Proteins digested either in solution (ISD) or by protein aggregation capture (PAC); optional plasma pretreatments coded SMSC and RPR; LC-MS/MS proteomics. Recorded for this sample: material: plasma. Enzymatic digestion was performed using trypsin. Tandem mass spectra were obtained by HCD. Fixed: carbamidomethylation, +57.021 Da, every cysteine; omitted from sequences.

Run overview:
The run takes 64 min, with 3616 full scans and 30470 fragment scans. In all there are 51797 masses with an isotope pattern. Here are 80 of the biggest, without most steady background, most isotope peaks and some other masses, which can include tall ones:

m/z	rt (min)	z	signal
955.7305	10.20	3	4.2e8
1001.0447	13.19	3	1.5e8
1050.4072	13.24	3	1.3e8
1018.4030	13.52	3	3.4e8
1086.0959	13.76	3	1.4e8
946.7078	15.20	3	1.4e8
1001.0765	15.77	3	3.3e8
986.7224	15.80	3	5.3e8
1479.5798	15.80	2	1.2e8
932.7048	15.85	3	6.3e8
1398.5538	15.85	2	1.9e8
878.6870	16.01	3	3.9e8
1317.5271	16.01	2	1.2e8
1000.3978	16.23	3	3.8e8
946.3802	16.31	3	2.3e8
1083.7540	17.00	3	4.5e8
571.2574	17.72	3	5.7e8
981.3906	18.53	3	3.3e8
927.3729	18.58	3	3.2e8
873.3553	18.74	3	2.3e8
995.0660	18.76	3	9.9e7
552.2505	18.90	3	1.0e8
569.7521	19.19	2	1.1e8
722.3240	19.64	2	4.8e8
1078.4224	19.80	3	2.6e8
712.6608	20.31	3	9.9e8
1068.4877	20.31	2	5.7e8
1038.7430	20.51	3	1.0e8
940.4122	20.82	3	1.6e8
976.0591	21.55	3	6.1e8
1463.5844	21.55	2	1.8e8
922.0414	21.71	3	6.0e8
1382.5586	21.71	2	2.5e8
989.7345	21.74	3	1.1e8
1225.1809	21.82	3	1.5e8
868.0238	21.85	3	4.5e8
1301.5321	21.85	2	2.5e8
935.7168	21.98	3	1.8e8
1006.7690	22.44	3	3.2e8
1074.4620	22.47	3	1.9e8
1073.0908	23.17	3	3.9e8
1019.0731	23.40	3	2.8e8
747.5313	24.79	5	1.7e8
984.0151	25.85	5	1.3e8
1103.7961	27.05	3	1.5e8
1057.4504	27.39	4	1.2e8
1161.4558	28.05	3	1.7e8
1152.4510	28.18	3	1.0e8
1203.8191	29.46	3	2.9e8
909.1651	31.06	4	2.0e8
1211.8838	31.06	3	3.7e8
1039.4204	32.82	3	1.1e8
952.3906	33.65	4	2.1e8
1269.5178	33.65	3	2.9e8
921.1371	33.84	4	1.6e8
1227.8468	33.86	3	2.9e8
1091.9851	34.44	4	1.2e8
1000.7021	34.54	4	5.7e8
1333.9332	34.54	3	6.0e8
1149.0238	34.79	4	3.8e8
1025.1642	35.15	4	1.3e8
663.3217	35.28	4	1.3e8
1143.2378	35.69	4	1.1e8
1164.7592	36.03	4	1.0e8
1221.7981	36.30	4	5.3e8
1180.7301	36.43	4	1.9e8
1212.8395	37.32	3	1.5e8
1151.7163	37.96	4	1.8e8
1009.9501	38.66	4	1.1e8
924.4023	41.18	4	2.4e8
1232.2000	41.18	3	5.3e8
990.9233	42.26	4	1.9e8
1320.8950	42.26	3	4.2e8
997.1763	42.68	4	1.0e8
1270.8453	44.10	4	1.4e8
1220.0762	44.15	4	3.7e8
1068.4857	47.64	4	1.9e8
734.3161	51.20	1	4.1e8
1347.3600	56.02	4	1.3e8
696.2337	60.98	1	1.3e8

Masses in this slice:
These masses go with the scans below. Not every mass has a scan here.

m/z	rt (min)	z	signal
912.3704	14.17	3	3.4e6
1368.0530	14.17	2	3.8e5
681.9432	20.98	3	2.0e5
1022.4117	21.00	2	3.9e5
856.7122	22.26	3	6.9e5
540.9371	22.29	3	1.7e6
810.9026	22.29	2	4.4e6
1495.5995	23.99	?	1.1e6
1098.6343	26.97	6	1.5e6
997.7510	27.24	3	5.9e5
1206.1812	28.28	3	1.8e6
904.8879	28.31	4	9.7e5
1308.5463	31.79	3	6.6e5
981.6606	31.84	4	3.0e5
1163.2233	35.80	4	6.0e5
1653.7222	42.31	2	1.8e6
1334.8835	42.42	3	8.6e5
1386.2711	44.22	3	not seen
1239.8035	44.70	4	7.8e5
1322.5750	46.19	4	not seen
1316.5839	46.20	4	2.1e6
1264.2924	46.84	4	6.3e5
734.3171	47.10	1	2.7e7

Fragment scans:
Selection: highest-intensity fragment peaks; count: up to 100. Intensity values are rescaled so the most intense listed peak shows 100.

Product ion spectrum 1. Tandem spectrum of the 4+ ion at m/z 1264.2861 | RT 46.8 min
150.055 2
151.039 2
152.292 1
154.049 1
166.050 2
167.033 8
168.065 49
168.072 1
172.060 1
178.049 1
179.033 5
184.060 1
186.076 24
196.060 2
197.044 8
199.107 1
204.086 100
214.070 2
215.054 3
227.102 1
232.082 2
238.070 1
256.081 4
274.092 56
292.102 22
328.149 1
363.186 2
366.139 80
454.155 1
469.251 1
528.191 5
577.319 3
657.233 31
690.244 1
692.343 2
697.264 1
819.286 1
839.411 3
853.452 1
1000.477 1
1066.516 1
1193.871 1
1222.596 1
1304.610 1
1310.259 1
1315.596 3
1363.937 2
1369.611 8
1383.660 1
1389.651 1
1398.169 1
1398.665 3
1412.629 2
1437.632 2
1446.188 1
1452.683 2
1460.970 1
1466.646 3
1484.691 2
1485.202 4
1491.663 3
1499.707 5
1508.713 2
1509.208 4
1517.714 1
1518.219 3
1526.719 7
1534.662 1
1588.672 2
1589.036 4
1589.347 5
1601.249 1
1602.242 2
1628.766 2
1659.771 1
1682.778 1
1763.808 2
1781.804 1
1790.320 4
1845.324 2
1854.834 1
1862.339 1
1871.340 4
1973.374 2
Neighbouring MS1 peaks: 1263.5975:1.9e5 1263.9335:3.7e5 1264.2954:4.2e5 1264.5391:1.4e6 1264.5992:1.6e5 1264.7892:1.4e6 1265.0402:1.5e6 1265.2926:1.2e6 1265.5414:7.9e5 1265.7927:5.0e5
Annotated peaks: no assignments
ID: unassigned

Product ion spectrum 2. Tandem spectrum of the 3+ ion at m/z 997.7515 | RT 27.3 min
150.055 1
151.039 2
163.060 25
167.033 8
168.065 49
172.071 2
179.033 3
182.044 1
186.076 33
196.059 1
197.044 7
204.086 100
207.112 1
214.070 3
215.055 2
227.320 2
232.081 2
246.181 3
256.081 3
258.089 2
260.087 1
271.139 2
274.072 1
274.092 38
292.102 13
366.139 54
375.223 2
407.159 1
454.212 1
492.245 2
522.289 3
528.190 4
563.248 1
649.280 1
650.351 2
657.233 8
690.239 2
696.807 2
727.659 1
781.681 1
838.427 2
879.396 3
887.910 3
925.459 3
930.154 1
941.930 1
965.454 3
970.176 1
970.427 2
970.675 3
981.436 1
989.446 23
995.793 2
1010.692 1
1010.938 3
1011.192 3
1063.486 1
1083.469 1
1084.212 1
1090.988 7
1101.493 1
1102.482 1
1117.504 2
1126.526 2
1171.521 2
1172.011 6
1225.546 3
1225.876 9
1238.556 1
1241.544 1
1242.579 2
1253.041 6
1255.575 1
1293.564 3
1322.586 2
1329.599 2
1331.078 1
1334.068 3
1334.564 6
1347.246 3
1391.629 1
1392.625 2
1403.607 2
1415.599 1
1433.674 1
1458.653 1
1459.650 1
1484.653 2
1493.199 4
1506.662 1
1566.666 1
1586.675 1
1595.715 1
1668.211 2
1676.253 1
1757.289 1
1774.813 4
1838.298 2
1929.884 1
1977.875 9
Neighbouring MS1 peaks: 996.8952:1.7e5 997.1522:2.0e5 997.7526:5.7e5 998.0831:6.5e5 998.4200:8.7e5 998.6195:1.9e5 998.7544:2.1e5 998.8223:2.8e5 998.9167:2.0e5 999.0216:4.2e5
Annotated peaks: y2 = 246.181 | y3 = 375.223 | y4 = 522.289 | y5 = 650.351 | y7 = 838.427 | y8 = 925.459 | y10 = 1126.526 | y11 = 1255.575 | b4 = 407.159 | b6 = 649.280 | y11-NH3 = 1238.556 | a2 = 207.112 | HexNAc-2H2O = 168.065 | HexNAc-H2O = 186.076 | HexNAc = 204.086 | HexHexNAc = 366.139 | Hex2HexNAc = 528.190 | Y2+++ = 727.659 | Y3+++ = 781.681 | Y0++ = 887.910 | Y1++ = 989.446 | Y2++ = 1090.988 | Y3++ = 1172.011 | Y4++ = 1253.041 | Y5++ = 1334.068 | Y0 = 1774.813 | Y1 = 1977.875 | internal SDG = 260.087 | Y5++ isotope = 1334.564
ID: FSDGLESNSSTQFEVK plus an N-glycan near 1216 Da; its composition is open
How sure: strong, 90%

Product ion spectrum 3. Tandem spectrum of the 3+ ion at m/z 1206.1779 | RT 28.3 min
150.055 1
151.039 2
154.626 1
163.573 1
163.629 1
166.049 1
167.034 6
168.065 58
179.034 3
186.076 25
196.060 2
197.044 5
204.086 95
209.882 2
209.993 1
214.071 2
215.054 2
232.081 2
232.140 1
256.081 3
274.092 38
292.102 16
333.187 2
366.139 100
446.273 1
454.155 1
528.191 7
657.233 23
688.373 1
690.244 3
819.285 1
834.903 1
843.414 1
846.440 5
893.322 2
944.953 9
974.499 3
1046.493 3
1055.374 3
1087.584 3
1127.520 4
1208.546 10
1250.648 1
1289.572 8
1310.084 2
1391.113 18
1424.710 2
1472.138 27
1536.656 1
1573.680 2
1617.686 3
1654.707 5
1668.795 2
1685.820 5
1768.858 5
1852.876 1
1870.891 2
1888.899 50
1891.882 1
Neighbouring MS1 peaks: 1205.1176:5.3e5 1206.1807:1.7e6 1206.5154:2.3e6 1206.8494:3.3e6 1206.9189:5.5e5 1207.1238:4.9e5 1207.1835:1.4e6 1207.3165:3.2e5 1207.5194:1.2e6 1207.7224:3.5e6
Annotated peaks: y2 = 232.140 | y3 = 333.187 | y4 = 446.273 | y6 = 688.373 | y8 = 846.440 | y9 = 974.499 | y10 = 1087.584 | y11 = 1250.648 | y13 = 1424.710 | HexNAc-2H2O = 168.065 | HexNAc-H2O = 186.076 | HexNAc = 204.086 | HexHexNAc = 366.139 | Hex2HexNAc = 528.191 | Y0++ = 843.414 | Y1++ = 944.953 | Y2++ = 1046.493 | Y3++ = 1127.520 | Y4++ = 1208.546 | Y5++ = 1289.572 | Y0 = 1685.820 | Y1 = 1888.899
ID: FNSSYLQGTNQITGR with an N-glycan of about 1931 Da, composition not settled
How sure: strong, 90%

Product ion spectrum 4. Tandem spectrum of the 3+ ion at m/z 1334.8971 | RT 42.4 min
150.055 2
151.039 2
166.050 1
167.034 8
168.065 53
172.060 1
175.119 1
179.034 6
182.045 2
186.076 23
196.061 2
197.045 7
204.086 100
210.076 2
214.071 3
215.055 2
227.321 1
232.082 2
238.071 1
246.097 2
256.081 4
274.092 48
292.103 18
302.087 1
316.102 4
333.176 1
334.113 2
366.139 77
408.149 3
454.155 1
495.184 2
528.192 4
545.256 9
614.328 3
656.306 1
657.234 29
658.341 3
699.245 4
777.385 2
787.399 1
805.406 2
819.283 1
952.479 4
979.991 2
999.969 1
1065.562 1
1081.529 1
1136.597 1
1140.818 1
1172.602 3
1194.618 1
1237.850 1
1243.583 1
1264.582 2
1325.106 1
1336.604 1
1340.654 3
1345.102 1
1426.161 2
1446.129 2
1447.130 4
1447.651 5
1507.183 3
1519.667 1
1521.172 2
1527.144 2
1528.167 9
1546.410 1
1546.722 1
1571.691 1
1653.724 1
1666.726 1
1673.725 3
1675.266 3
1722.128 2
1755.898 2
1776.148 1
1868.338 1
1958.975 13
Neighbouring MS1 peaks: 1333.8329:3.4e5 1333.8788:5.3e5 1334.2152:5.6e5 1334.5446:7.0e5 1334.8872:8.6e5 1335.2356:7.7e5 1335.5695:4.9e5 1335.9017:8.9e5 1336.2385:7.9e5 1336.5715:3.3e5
Annotated peaks: y3 = 333.176 | y5 = 545.256 | y6 = 658.341 | y7 = 805.406 | y8 = 952.479 | y9 = 1065.562 | y10 = 1136.597 | b8-NH3 = 787.399 | b10-NH3 = 1081.529 | b11-NH3 = 1194.618 | HexNAc-2H2O = 168.065 | HexNAc-H2O = 186.076 | HexNAc = 204.086 | NeuAc-H2O = 274.092 | NeuAc = 292.103 | HexHexNAc = 366.139 | Hex2HexNAc = 528.192 | HexHexNAcNeuAc = 657.234 | Y1++ = 979.991 | Y4++ = 1243.583 | Y0 = 1755.898 | Y1 = 1958.975
ID: YLGN(+2245.80)ATAIFFLPDEGK picked at isotope +1
How sure: strong, 90%

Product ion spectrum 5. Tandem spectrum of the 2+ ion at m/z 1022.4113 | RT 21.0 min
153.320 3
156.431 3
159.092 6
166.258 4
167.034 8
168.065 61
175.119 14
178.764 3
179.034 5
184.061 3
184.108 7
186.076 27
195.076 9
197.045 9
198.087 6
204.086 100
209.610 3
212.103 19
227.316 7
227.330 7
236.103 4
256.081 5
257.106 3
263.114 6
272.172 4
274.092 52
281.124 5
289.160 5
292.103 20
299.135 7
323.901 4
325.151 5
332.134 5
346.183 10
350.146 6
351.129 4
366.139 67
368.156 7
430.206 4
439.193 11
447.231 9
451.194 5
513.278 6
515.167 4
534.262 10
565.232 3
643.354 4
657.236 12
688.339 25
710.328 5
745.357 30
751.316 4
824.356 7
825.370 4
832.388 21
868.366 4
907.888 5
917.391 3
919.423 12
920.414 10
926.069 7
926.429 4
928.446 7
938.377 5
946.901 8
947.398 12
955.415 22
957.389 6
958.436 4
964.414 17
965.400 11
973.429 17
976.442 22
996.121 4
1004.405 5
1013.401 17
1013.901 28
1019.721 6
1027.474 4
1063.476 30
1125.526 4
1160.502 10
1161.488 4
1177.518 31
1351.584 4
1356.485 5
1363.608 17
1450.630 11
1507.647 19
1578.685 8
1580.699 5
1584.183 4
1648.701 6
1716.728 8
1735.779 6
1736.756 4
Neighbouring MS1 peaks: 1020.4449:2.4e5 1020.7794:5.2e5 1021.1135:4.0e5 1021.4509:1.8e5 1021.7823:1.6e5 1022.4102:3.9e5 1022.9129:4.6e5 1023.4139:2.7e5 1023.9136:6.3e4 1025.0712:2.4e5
Annotated peaks: y1 = 175.119 | y2 = 289.160 | y3 = 346.183 | y4 = 447.231 | y5 = 534.262 | y7 = 688.339 | y8 = 745.357 | y9 = 832.388 | y10 = 919.423 | y11 = 976.442 | y12 = 1063.476 | y13 = 1177.518 | y14 = 1363.608 | y15 = 1450.630 | y16 = 1507.647 | y17 = 1578.685 | b2 = 212.103 | b3 = 299.135 | b14 = 1356.485 | y4-NH3 = 430.206 | y11-H2O = 958.436 | y13-NH3 = 1160.502 | y18-H3PO4++ = 824.356 | b2-NH3 = 195.076 | b3-H2O = 281.124 | b4-H3PO4 = 368.156 | b5-H3PO4 = 439.193 | a2 = 184.108 | parent-H3PO4++ = 973.429 | parent-H2O++ = 1013.401 | parent-NH3++ = 1013.901 | immonium W = 159.092
ID: NPSS(+79.97)AGSWNSGSSGPGSTGNR
How sure: strong, 95%

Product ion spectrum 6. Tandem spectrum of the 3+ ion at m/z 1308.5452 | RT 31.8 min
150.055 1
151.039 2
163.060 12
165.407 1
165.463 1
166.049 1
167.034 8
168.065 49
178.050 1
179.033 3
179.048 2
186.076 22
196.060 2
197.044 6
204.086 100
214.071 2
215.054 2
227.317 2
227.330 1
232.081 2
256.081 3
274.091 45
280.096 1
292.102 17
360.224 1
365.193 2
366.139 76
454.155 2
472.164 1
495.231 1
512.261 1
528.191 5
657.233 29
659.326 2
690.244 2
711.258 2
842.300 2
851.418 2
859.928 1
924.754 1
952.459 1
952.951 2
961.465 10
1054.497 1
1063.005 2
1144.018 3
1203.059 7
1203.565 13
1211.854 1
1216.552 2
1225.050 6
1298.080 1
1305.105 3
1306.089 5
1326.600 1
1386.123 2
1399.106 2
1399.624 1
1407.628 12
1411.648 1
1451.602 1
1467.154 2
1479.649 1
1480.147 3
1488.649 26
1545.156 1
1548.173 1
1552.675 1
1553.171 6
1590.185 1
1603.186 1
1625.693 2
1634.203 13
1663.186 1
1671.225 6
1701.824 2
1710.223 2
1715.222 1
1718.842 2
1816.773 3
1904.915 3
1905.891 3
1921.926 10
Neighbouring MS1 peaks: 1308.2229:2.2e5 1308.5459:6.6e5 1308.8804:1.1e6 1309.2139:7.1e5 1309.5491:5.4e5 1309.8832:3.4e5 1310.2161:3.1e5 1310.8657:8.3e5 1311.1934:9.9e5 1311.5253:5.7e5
Annotated peaks: y3 = 360.224 | y9 = 961.465 | b3 = 365.193 | b4 = 512.261 | b5 = 659.326 | b4-NH3 = 495.231 | HexNAc-2H2O = 168.065 | HexNAc-H2O = 186.076 | HexNAc = 204.086 | NeuAc-H2O = 274.091 | NeuAc = 292.102 | HexHexNAc = 366.139 | Hex2HexNAc = 528.191 | HexHexNAcNeuAc = 657.233 | Y0++ = 859.928 | Y2++ = 1063.005 | Y4++ = 1225.050 | Y5++ = 1306.089 | Y0 = 1718.842 | Y1 = 1921.926
ID: QVHFFVN(+2204.77)ASDVDNVK
How sure: strong, 90%

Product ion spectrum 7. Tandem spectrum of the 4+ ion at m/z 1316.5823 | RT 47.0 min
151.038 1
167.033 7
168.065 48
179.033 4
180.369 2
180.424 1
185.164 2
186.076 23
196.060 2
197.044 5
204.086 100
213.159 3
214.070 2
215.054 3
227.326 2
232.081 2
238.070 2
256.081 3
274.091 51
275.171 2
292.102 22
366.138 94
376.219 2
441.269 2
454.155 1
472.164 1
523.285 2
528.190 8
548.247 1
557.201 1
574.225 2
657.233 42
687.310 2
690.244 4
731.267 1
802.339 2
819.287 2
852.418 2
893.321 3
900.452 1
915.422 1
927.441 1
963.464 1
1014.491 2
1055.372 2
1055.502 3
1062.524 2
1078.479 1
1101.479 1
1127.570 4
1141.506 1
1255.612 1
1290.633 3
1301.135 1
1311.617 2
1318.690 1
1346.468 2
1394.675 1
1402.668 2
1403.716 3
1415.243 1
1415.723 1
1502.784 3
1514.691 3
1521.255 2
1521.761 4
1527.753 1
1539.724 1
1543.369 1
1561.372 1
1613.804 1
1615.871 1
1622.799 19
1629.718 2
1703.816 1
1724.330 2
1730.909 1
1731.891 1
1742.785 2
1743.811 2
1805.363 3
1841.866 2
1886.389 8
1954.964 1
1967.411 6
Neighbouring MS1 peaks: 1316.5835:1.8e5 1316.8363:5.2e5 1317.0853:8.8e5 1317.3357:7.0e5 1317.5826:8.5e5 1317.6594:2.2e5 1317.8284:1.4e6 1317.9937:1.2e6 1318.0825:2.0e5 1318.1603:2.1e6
Annotated peaks: y3 = 275.171 | y4 = 376.219 | y5 = 523.285 | y9 = 852.418 | y14 = 1311.617 | y16 = 1539.724 | y26++ = 1301.135 | b2 = 213.159 | b4 = 441.269 | b9 = 900.452 | b10 = 1014.491 | b11 = 1127.570 | b12 = 1290.633 | b13 = 1403.716 | b14 = 1502.784 | b15 = 1615.871 | b16 = 1730.909 | y21-H2O++ = 1062.524 | a2 = 185.164 | HexNAc-2H2O = 168.065 | HexNAc-H2O = 186.076 | HexNAc = 204.086 | NeuAc-H2O = 274.091 | NeuAc = 292.102 | HexHexNAc = 366.138 | Hex2HexNAc = 528.190 | HexHexNAcNeuAc = 657.233 | Y0++ = 1521.255 | Y1++ = 1622.799 | Y2++ = 1724.330 | Y3++ = 1805.363 | Y4++ = 1886.389 | Y5++ = 1967.411 | internal PSGSMN = 574.225 | Y0++ isotope = 1521.761
ID: IVLDPSGSMNIYLVLDGSDSIGASNFTGAK plus an N-glycan near 2222 Da; its composition is open
How sure: strong, 90%

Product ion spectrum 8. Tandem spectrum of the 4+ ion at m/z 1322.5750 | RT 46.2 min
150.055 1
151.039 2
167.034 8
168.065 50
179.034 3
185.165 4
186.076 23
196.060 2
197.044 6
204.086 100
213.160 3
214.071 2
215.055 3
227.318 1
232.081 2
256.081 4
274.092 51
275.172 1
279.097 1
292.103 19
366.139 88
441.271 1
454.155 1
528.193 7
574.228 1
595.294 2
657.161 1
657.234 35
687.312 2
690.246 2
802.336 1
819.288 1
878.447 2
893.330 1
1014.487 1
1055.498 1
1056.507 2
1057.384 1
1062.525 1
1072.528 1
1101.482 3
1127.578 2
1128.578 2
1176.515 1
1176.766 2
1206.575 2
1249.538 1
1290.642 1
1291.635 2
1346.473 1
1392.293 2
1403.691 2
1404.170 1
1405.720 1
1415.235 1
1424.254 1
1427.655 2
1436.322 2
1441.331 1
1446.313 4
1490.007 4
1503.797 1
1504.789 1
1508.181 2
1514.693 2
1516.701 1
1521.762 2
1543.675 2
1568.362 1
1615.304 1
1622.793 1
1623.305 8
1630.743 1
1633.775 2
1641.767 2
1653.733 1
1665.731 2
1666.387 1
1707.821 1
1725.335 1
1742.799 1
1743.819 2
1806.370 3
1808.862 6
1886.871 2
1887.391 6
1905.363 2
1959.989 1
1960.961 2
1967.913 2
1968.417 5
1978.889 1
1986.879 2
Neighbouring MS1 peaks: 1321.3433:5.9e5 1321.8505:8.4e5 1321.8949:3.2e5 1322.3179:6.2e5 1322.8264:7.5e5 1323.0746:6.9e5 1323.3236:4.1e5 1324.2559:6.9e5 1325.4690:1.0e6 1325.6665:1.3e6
Annotated peaks: no assignments
ID: unassigned

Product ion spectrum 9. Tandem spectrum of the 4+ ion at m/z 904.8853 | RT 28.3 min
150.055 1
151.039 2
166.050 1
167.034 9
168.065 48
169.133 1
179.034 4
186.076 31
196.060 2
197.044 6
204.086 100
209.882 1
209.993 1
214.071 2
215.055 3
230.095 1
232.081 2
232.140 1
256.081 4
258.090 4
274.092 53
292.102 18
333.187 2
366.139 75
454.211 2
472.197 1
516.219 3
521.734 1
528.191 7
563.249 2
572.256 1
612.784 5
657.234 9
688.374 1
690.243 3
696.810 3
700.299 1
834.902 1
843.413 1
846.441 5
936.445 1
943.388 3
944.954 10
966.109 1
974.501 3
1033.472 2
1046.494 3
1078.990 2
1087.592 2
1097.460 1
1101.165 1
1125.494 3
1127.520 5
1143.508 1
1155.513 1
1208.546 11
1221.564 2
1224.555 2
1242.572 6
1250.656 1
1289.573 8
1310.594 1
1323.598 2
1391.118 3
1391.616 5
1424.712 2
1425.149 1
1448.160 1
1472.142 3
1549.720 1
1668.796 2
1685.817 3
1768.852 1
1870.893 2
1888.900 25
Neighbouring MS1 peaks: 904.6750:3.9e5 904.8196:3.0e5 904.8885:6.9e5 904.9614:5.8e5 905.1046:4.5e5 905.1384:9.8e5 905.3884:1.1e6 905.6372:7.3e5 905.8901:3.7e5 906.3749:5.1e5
Annotated peaks: y2 = 232.140 | y3 = 333.187 | y6 = 688.374 | y8 = 846.441 | y9 = 974.501 | y10 = 1087.592 | y11 = 1250.656 | y13 = 1424.712 | HexNAc-2H2O = 168.065 | HexNAc-H2O = 186.076 | HexNAc = 204.086 | HexHexNAc = 366.139 | Hex2HexNAc = 528.191 | Y0++ = 843.413 | Y1++ = 944.954 | Y2++ = 1046.494 | Y3++ = 1127.520 | Y4++ = 1208.546 | Y5++ = 1289.573 | Y0 = 1685.817 | Y1 = 1888.900
ID: FNSSYLQGTNQITGR, glycosylated (about 1931 Da of glycan, composition uncertain)
How sure: strong, 90%

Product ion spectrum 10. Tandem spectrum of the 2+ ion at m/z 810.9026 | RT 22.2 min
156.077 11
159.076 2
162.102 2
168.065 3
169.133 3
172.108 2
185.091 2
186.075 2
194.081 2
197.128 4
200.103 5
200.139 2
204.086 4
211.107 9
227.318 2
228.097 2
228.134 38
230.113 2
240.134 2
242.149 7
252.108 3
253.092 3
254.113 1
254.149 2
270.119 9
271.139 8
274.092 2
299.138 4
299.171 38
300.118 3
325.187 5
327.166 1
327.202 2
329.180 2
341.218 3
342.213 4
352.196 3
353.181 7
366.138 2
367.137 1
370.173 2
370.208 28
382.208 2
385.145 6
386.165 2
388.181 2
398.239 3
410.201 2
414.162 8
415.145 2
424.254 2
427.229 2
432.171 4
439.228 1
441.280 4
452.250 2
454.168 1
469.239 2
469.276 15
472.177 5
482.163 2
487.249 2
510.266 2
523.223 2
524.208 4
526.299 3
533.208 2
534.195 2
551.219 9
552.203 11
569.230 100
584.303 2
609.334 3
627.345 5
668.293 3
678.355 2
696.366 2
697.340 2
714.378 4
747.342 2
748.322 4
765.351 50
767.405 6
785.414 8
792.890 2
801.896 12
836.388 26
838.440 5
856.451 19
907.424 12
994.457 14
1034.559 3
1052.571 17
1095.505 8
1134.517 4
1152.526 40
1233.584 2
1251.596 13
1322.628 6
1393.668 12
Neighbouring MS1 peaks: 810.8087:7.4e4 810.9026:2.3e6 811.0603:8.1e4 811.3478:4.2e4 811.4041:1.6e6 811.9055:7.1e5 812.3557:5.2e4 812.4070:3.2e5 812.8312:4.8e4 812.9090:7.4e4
Annotated peaks: y1 = 156.077 | y2 = 270.119 | y3 = 385.145 | y4 = 472.177 | y5 = 569.230 | y6 = 668.293 | y7 = 765.351 | y8 = 836.388 | y9 = 907.424 | y10 = 994.457 | y11 = 1095.505 | y12 = 1152.526 | y13 = 1251.596 | y14 = 1322.628 | y15 = 1393.668 | y15++ = 697.340 | b2 = 228.134 | b3 = 299.171 | b4 = 370.208 | b5 = 469.276 | b6 = 526.299 | b7 = 627.345 | b8 = 714.378 | b9 = 785.414 | b10 = 856.451 | b12 = 1052.571 | y2-H2O = 252.108 | y2-NH3 = 253.092 | y3-H2O = 367.137 | y4-H2O = 454.168 | y5-H2O = 551.219 | y5-NH3 = 552.203 | y7-H2O = 747.342 | y7-NH3 = 748.322 | y12-H2O = 1134.517 | y13-H2O = 1233.584 | b2-NH3 = 211.107 | b4-H2O = 352.196 | b4-NH3 = 353.181 | b5-NH3 = 452.250 | b7-H2O = 609.334 | b8-H2O = 696.366 | b9-H2O = 767.405 | b10-H2O = 838.440 | b12-H2O = 1034.559 | a2 = 200.139 | a4 = 342.213 | a5 = 441.280 | parent-H2O++ = 801.896 | internal GT = 159.076 | internal PV-CO = 169.133 | internal QA-CO = 172.108 | internal PS = 185.091 | internal PV = 197.128 | internal QA = 200.103 | internal SAA = 230.113 | internal AAP = 240.134 | internal AAV = 242.149 | internal QAA = 271.139 | internal PSD = 300.118 | internal SAAP = 327.166 | internal AVGT = 329.180 | internal PSDN = 414.162
ID: VQAAVGTSAAPVPSDNH
How sure: very strong, 99%

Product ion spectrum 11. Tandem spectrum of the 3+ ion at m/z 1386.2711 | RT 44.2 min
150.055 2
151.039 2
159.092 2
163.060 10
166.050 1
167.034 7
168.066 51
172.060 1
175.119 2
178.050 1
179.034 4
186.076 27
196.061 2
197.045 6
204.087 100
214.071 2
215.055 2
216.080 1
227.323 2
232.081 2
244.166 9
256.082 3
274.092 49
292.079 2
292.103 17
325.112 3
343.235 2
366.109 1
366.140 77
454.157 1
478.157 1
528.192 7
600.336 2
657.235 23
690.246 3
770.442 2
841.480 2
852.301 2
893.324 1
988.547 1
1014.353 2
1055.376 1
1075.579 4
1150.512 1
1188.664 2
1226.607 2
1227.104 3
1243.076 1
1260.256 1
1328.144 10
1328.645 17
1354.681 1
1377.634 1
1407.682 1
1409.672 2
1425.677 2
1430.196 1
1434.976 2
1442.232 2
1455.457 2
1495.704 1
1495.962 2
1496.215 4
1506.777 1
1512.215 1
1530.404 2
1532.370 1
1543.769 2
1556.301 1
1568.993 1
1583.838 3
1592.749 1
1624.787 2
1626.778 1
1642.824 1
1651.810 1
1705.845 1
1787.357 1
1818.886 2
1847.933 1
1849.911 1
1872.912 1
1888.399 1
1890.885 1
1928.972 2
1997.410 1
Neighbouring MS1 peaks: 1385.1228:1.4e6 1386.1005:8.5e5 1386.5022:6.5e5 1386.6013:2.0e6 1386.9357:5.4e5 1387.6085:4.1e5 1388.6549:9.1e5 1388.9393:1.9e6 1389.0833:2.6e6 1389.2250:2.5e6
Annotated peaks: y2 = 244.166 | y3 = 343.235 | y5 = 600.336 | y7 = 770.442 | y8 = 841.480 | y9 = 988.547 | y10 = 1075.579 | y11 = 1188.664 | b2 = 292.079 | b3 = 478.157 | b10 = 1150.512 | b12 = 1377.634 | HexNAc-2H2O = 168.066 | HexNAc-H2O = 186.076 | HexNAc = 204.087 | HexHexNAc = 366.140 | Hex2HexNAc = 528.192 | Y0++ = 1226.607 | Y1++ = 1328.144 | immonium W = 159.092 | Y0++ isotope = 1227.104 | Y1++ isotope = 1328.645
ID: CMWSSALNSLNLSFAGLEQVPK carrying about 1705 Da of N-glycan of unsettled composition
How sure: strong, 90%

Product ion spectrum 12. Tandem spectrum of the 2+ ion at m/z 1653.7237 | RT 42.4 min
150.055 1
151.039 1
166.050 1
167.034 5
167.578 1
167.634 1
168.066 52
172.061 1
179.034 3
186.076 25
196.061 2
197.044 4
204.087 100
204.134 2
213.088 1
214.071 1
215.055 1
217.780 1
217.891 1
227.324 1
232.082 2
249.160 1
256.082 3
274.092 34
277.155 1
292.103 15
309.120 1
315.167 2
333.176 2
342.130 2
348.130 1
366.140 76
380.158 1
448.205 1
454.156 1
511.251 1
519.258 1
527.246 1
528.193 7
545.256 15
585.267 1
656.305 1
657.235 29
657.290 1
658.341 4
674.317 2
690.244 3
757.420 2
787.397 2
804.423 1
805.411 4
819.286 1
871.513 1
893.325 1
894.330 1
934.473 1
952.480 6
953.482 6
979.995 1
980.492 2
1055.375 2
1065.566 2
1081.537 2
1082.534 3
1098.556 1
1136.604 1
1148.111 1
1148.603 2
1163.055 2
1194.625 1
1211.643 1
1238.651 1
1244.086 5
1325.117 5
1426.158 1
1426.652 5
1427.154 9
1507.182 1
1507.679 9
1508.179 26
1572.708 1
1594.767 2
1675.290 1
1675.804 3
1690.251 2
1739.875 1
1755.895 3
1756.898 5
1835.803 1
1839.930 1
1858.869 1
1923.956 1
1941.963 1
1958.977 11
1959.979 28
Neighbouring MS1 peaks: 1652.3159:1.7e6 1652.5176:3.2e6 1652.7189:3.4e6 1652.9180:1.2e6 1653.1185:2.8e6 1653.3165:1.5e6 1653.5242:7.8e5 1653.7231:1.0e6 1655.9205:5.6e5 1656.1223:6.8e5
Annotated peaks: y2 = 204.134 | y3 = 333.176 | y4 = 448.205 | y5 = 545.256 | y6 = 658.341 | y7 = 805.411 | y8 = 952.480 | y9 = 1065.566 | y10 = 1136.604 | b2 = 277.155 | b5 = 519.258 | b8 = 804.423 | b10 = 1098.556 | b11 = 1211.643 | y3-H2O = 315.167 | y5-H2O = 527.246 | b7-NH3 = 674.317 | b8-NH3 = 787.397 | b9-NH3 = 934.473 | b10-NH3 = 1081.537 | b11-NH3 = 1194.625 | a2 = 249.160 | HexNAc-2H2O = 168.066 | HexNAc-H2O = 186.076 | HexNAc = 204.087 | NeuAc-H2O = 274.092 | NeuAc = 292.103 | HexHexNAc = 366.140 | Hex2HexNAc = 528.193 | HexHexNAcNeuAc = 657.235 | Y1++ = 979.995 | Y0 = 1755.895 | Y1 = 1958.977 | internal PD = 213.088 | internal PDE = 342.130 | y8 isotope = 953.482 | Y1++ isotope = 980.492 | b10-NH3 isotope = 1082.534 | Y0 isotope = 1756.898 | Y1 isotope = 1959.979
ID: YLGN(+1548.54)ATAIFFLPDEGK picked at isotope +2
How sure: strong, 90%

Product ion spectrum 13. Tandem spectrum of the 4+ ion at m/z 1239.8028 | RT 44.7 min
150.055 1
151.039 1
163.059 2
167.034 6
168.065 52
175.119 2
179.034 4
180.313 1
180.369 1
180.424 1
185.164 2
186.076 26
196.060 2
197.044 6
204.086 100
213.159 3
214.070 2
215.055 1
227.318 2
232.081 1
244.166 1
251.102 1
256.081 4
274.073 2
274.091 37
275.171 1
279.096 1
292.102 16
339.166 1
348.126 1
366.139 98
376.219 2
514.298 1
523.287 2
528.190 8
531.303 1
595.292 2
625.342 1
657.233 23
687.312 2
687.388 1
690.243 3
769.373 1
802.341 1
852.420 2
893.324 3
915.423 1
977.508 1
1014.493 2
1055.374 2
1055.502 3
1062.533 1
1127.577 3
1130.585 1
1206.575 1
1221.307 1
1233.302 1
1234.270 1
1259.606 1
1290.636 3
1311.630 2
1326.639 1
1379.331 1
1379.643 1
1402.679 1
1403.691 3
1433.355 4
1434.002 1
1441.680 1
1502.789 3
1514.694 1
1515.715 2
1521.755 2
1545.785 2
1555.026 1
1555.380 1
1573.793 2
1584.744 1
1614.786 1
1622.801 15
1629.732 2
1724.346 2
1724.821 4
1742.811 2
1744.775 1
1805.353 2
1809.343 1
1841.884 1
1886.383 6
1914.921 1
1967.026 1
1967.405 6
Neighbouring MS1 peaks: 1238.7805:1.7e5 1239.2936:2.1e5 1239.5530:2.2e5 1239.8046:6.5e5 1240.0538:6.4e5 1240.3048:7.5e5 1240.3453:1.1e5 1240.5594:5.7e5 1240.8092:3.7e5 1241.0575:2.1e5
Annotated peaks: y3 = 275.171 | y4 = 376.219 | y5 = 523.287 | y9 = 852.420 | b2 = 213.159 | b10 = 1014.493 | b11 = 1127.577 | b12 = 1290.636 | b14 = 1502.789 | y21-H2O++ = 1062.533 | a2 = 185.164 | HexNAc-2H2O = 168.065 | HexNAc-H2O = 186.076 | HexNAc = 204.086 | NeuAc-H2O = 274.091 | NeuAc = 292.102 | HexHexNAc = 366.139 | Hex2HexNAc = 528.190 | HexHexNAcNeuAc = 657.233 | Y1++ = 1622.801 | Y2++ = 1724.346 | Y3++ = 1805.353 | Y4++ = 1886.383 | Y5++ = 1967.405
ID: IVLDPSGSMNIYLVLDGSDSIGASN(+1913.68)FTGAK picked at isotope +1
How sure: strong, 90%

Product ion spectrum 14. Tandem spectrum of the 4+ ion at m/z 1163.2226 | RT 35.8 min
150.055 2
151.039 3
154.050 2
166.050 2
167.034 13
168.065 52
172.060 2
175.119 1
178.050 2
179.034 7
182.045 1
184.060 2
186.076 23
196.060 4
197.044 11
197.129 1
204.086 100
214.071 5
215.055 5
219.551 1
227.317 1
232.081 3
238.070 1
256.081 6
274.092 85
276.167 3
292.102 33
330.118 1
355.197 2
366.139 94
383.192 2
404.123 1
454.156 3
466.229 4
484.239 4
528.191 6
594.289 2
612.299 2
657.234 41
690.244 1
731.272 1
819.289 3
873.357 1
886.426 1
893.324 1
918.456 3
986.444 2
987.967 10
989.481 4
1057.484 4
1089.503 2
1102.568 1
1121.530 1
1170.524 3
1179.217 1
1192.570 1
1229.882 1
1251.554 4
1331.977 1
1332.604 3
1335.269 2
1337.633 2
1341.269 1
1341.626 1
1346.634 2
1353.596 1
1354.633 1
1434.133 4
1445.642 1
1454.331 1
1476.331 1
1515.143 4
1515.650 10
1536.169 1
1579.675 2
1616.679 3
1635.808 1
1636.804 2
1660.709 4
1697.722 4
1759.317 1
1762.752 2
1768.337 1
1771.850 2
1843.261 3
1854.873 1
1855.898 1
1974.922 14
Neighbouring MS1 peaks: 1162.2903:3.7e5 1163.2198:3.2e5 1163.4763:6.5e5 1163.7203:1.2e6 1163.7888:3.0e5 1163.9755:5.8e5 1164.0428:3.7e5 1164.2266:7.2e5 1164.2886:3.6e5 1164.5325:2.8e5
Annotated peaks: y1 = 175.119 | y2 = 276.167 | b7 = 873.357 | b8 = 986.444 | b9 = 1057.484 | HexNAc-2H2O = 168.065 | HexNAc-H2O = 186.076 | HexNAc = 204.086 | NeuAc-H2O = 274.092 | NeuAc = 292.102 | HexHexNAc = 366.139 | Hex2HexNAc = 528.191 | HexHexNAcNeuAc = 657.234 | Y0++ = 886.426 | Y1++ = 987.967 | Y2++ = 1089.503 | Y3++ = 1170.524 | Y4++ = 1251.554 | Y0 = 1771.850 | Y1 = 1974.922 | internal CQD = 404.123
ID: VCQDCPLLAPLNDTR plus an N-glycan near 2878 Da; its composition is open
How sure: strong, 90%

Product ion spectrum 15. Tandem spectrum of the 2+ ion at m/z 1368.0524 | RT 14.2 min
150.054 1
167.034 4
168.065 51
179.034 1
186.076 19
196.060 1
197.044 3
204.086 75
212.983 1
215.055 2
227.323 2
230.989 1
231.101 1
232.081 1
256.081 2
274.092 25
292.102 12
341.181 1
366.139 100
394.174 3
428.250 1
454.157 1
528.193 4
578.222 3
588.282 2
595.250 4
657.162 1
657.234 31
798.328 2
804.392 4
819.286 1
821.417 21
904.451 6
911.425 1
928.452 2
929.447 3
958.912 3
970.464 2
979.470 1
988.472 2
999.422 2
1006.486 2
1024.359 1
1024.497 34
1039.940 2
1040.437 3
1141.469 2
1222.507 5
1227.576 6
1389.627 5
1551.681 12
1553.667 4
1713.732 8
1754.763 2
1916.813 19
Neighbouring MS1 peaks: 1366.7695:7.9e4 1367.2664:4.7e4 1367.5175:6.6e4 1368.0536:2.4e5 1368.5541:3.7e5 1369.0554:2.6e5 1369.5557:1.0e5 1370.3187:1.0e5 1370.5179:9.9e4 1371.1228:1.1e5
Annotated peaks: y3 = 394.174 | y5 = 595.250 | b4 = 428.250 | b5 = 588.282 | y5-NH3 = 578.222 | HexNAc-2H2O = 168.065 | HexNAc-H2O = 186.076 | HexNAc = 204.086 | NeuAc-H2O = 274.092 | NeuAc = 292.102 | HexHexNAc = 366.139 | Hex2HexNAc = 528.193 | HexHexNAcNeuAc = 657.234 | Y0 = 821.417 | Y1 = 1024.497 | Y2 = 1227.576 | Y3 = 1389.627 | Y4 = 1551.681 | Y5 = 1713.732
ID: LISN(+1913.68)CSK
How sure: strong, 90%

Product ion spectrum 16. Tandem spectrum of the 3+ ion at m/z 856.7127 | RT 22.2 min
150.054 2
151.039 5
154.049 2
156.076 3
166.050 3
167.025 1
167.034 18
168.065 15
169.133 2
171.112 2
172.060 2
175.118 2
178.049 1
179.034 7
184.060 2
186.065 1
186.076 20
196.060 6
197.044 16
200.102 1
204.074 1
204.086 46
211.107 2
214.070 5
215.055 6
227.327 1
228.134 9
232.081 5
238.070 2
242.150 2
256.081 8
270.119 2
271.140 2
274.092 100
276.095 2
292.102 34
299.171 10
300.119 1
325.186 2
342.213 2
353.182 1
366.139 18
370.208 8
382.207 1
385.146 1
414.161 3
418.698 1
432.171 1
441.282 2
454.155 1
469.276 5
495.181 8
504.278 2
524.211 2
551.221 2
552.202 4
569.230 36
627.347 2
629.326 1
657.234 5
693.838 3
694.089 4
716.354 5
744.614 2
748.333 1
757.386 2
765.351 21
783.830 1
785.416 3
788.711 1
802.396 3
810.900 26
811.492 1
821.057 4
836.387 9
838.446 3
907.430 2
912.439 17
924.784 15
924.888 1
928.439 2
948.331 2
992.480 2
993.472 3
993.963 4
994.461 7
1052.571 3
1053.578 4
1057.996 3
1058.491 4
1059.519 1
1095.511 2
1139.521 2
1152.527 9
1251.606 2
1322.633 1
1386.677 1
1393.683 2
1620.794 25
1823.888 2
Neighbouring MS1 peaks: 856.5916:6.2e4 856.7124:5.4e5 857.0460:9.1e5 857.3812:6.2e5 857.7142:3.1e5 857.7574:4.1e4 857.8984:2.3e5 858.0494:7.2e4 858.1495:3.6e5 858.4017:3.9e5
Annotated peaks: y1 = 156.076 | y2 = 270.119 | y3 = 385.146 | y5 = 569.230 | y7 = 765.351 | y8 = 836.387 | y8++ = 418.698 | y9 = 907.430 | y10 = 994.461 | y11 = 1095.511 | y12 = 1152.527 | y13 = 1251.606 | y14 = 1322.633 | b2 = 228.134 | b3 = 299.171 | b4 = 370.208 | b5 = 469.276 | b7 = 627.347 | b9 = 785.416 | b12 = 1052.571 | y5-H2O = 551.221 | y5-NH3 = 552.202 | y7-NH3 = 748.333 | b2-NH3 = 211.107 | b4-NH3 = 353.182 | b10-H2O = 838.446 | a4 = 342.213 | a5 = 441.282 | HexNAc-2H2O = 168.065 | HexNAc-H2O = 186.076 | HexNAc = 204.086 | NeuAc-H2O = 274.092 | NeuAc = 292.102 | HexHexNAc = 366.139 | HexHexNAcNeuAc = 657.234 | Y0++ = 810.900 | Y1++ = 912.439 | Y0 = 1620.794 | Y1 = 1823.888 | internal AV = 171.112 | internal QA = 200.102 | internal AAV = 242.150 | internal QAA = 271.140 | internal PSD = 300.119 | internal PSDN = 414.161 | b12 isotope = 1053.578
ID: VQAAVGTSAAPVPSDNH + O-linked sugar of composition HexNAc1Hex1NeuAc2 (+947.323 Da) (site open)
How sure: strong, 90%

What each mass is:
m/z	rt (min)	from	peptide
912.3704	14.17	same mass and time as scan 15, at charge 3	LISN(+1913.68)CSK
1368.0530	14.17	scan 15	LISN(+1913.68)CSK
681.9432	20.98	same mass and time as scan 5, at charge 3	NPSS(+79.97)AGSWNSGSSGPGSTGNR
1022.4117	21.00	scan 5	NPSS(+79.97)AGSWNSGSSGPGSTGNR
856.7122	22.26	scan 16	VQAAVGTSAAPVPSDNH + O-linked sugar of composition HexNAc1Hex1NeuAc2 (+947.323 Da) (site open)
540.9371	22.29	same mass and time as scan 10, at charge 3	VQAAVGTSAAPVPSDNH
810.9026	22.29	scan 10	VQAAVGTSAAPVPSDNH
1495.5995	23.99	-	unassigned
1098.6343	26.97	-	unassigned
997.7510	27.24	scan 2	FSDGLESNSSTQFEVK plus an N-glycan near 1216 Da; its composition is open
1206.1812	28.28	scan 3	FNSSYLQGTNQITGR with an N-glycan of about 1931 Da, composition not settled
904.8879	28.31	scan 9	FNSSYLQGTNQITGR with an N-glycan of about 1931 Da, composition not settled
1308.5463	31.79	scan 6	QVHFFVN(+2204.77)ASDVDNVK
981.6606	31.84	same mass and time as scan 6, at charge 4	QVHFFVN(+2204.77)ASDVDNVK
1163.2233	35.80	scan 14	VCQDCPLLAPLNDTR with an N-glycan of about 2878 Da, composition not settled
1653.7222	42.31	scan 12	YLGN(+1548.54)ATAIFFLPDEGK picked at isotope +2
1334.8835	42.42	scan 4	YLGN(+2245.80)ATAIFFLPDEGK picked at isotope +1
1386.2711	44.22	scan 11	CMWSSALNSLNLSFAGLEQVPK carrying about 1705 Da of N-glycan of unsettled composition
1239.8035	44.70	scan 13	IVLDPSGSMNIYLVLDGSDSIGASN(+1913.68)FTGAK picked at isotope +1
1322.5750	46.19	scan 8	unassigned
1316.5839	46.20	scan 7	IVLDPSGSMNIYLVLDGSDSIGASNFTGAK plus an N-glycan near 2222 Da; its composition is open
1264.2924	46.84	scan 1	unassigned
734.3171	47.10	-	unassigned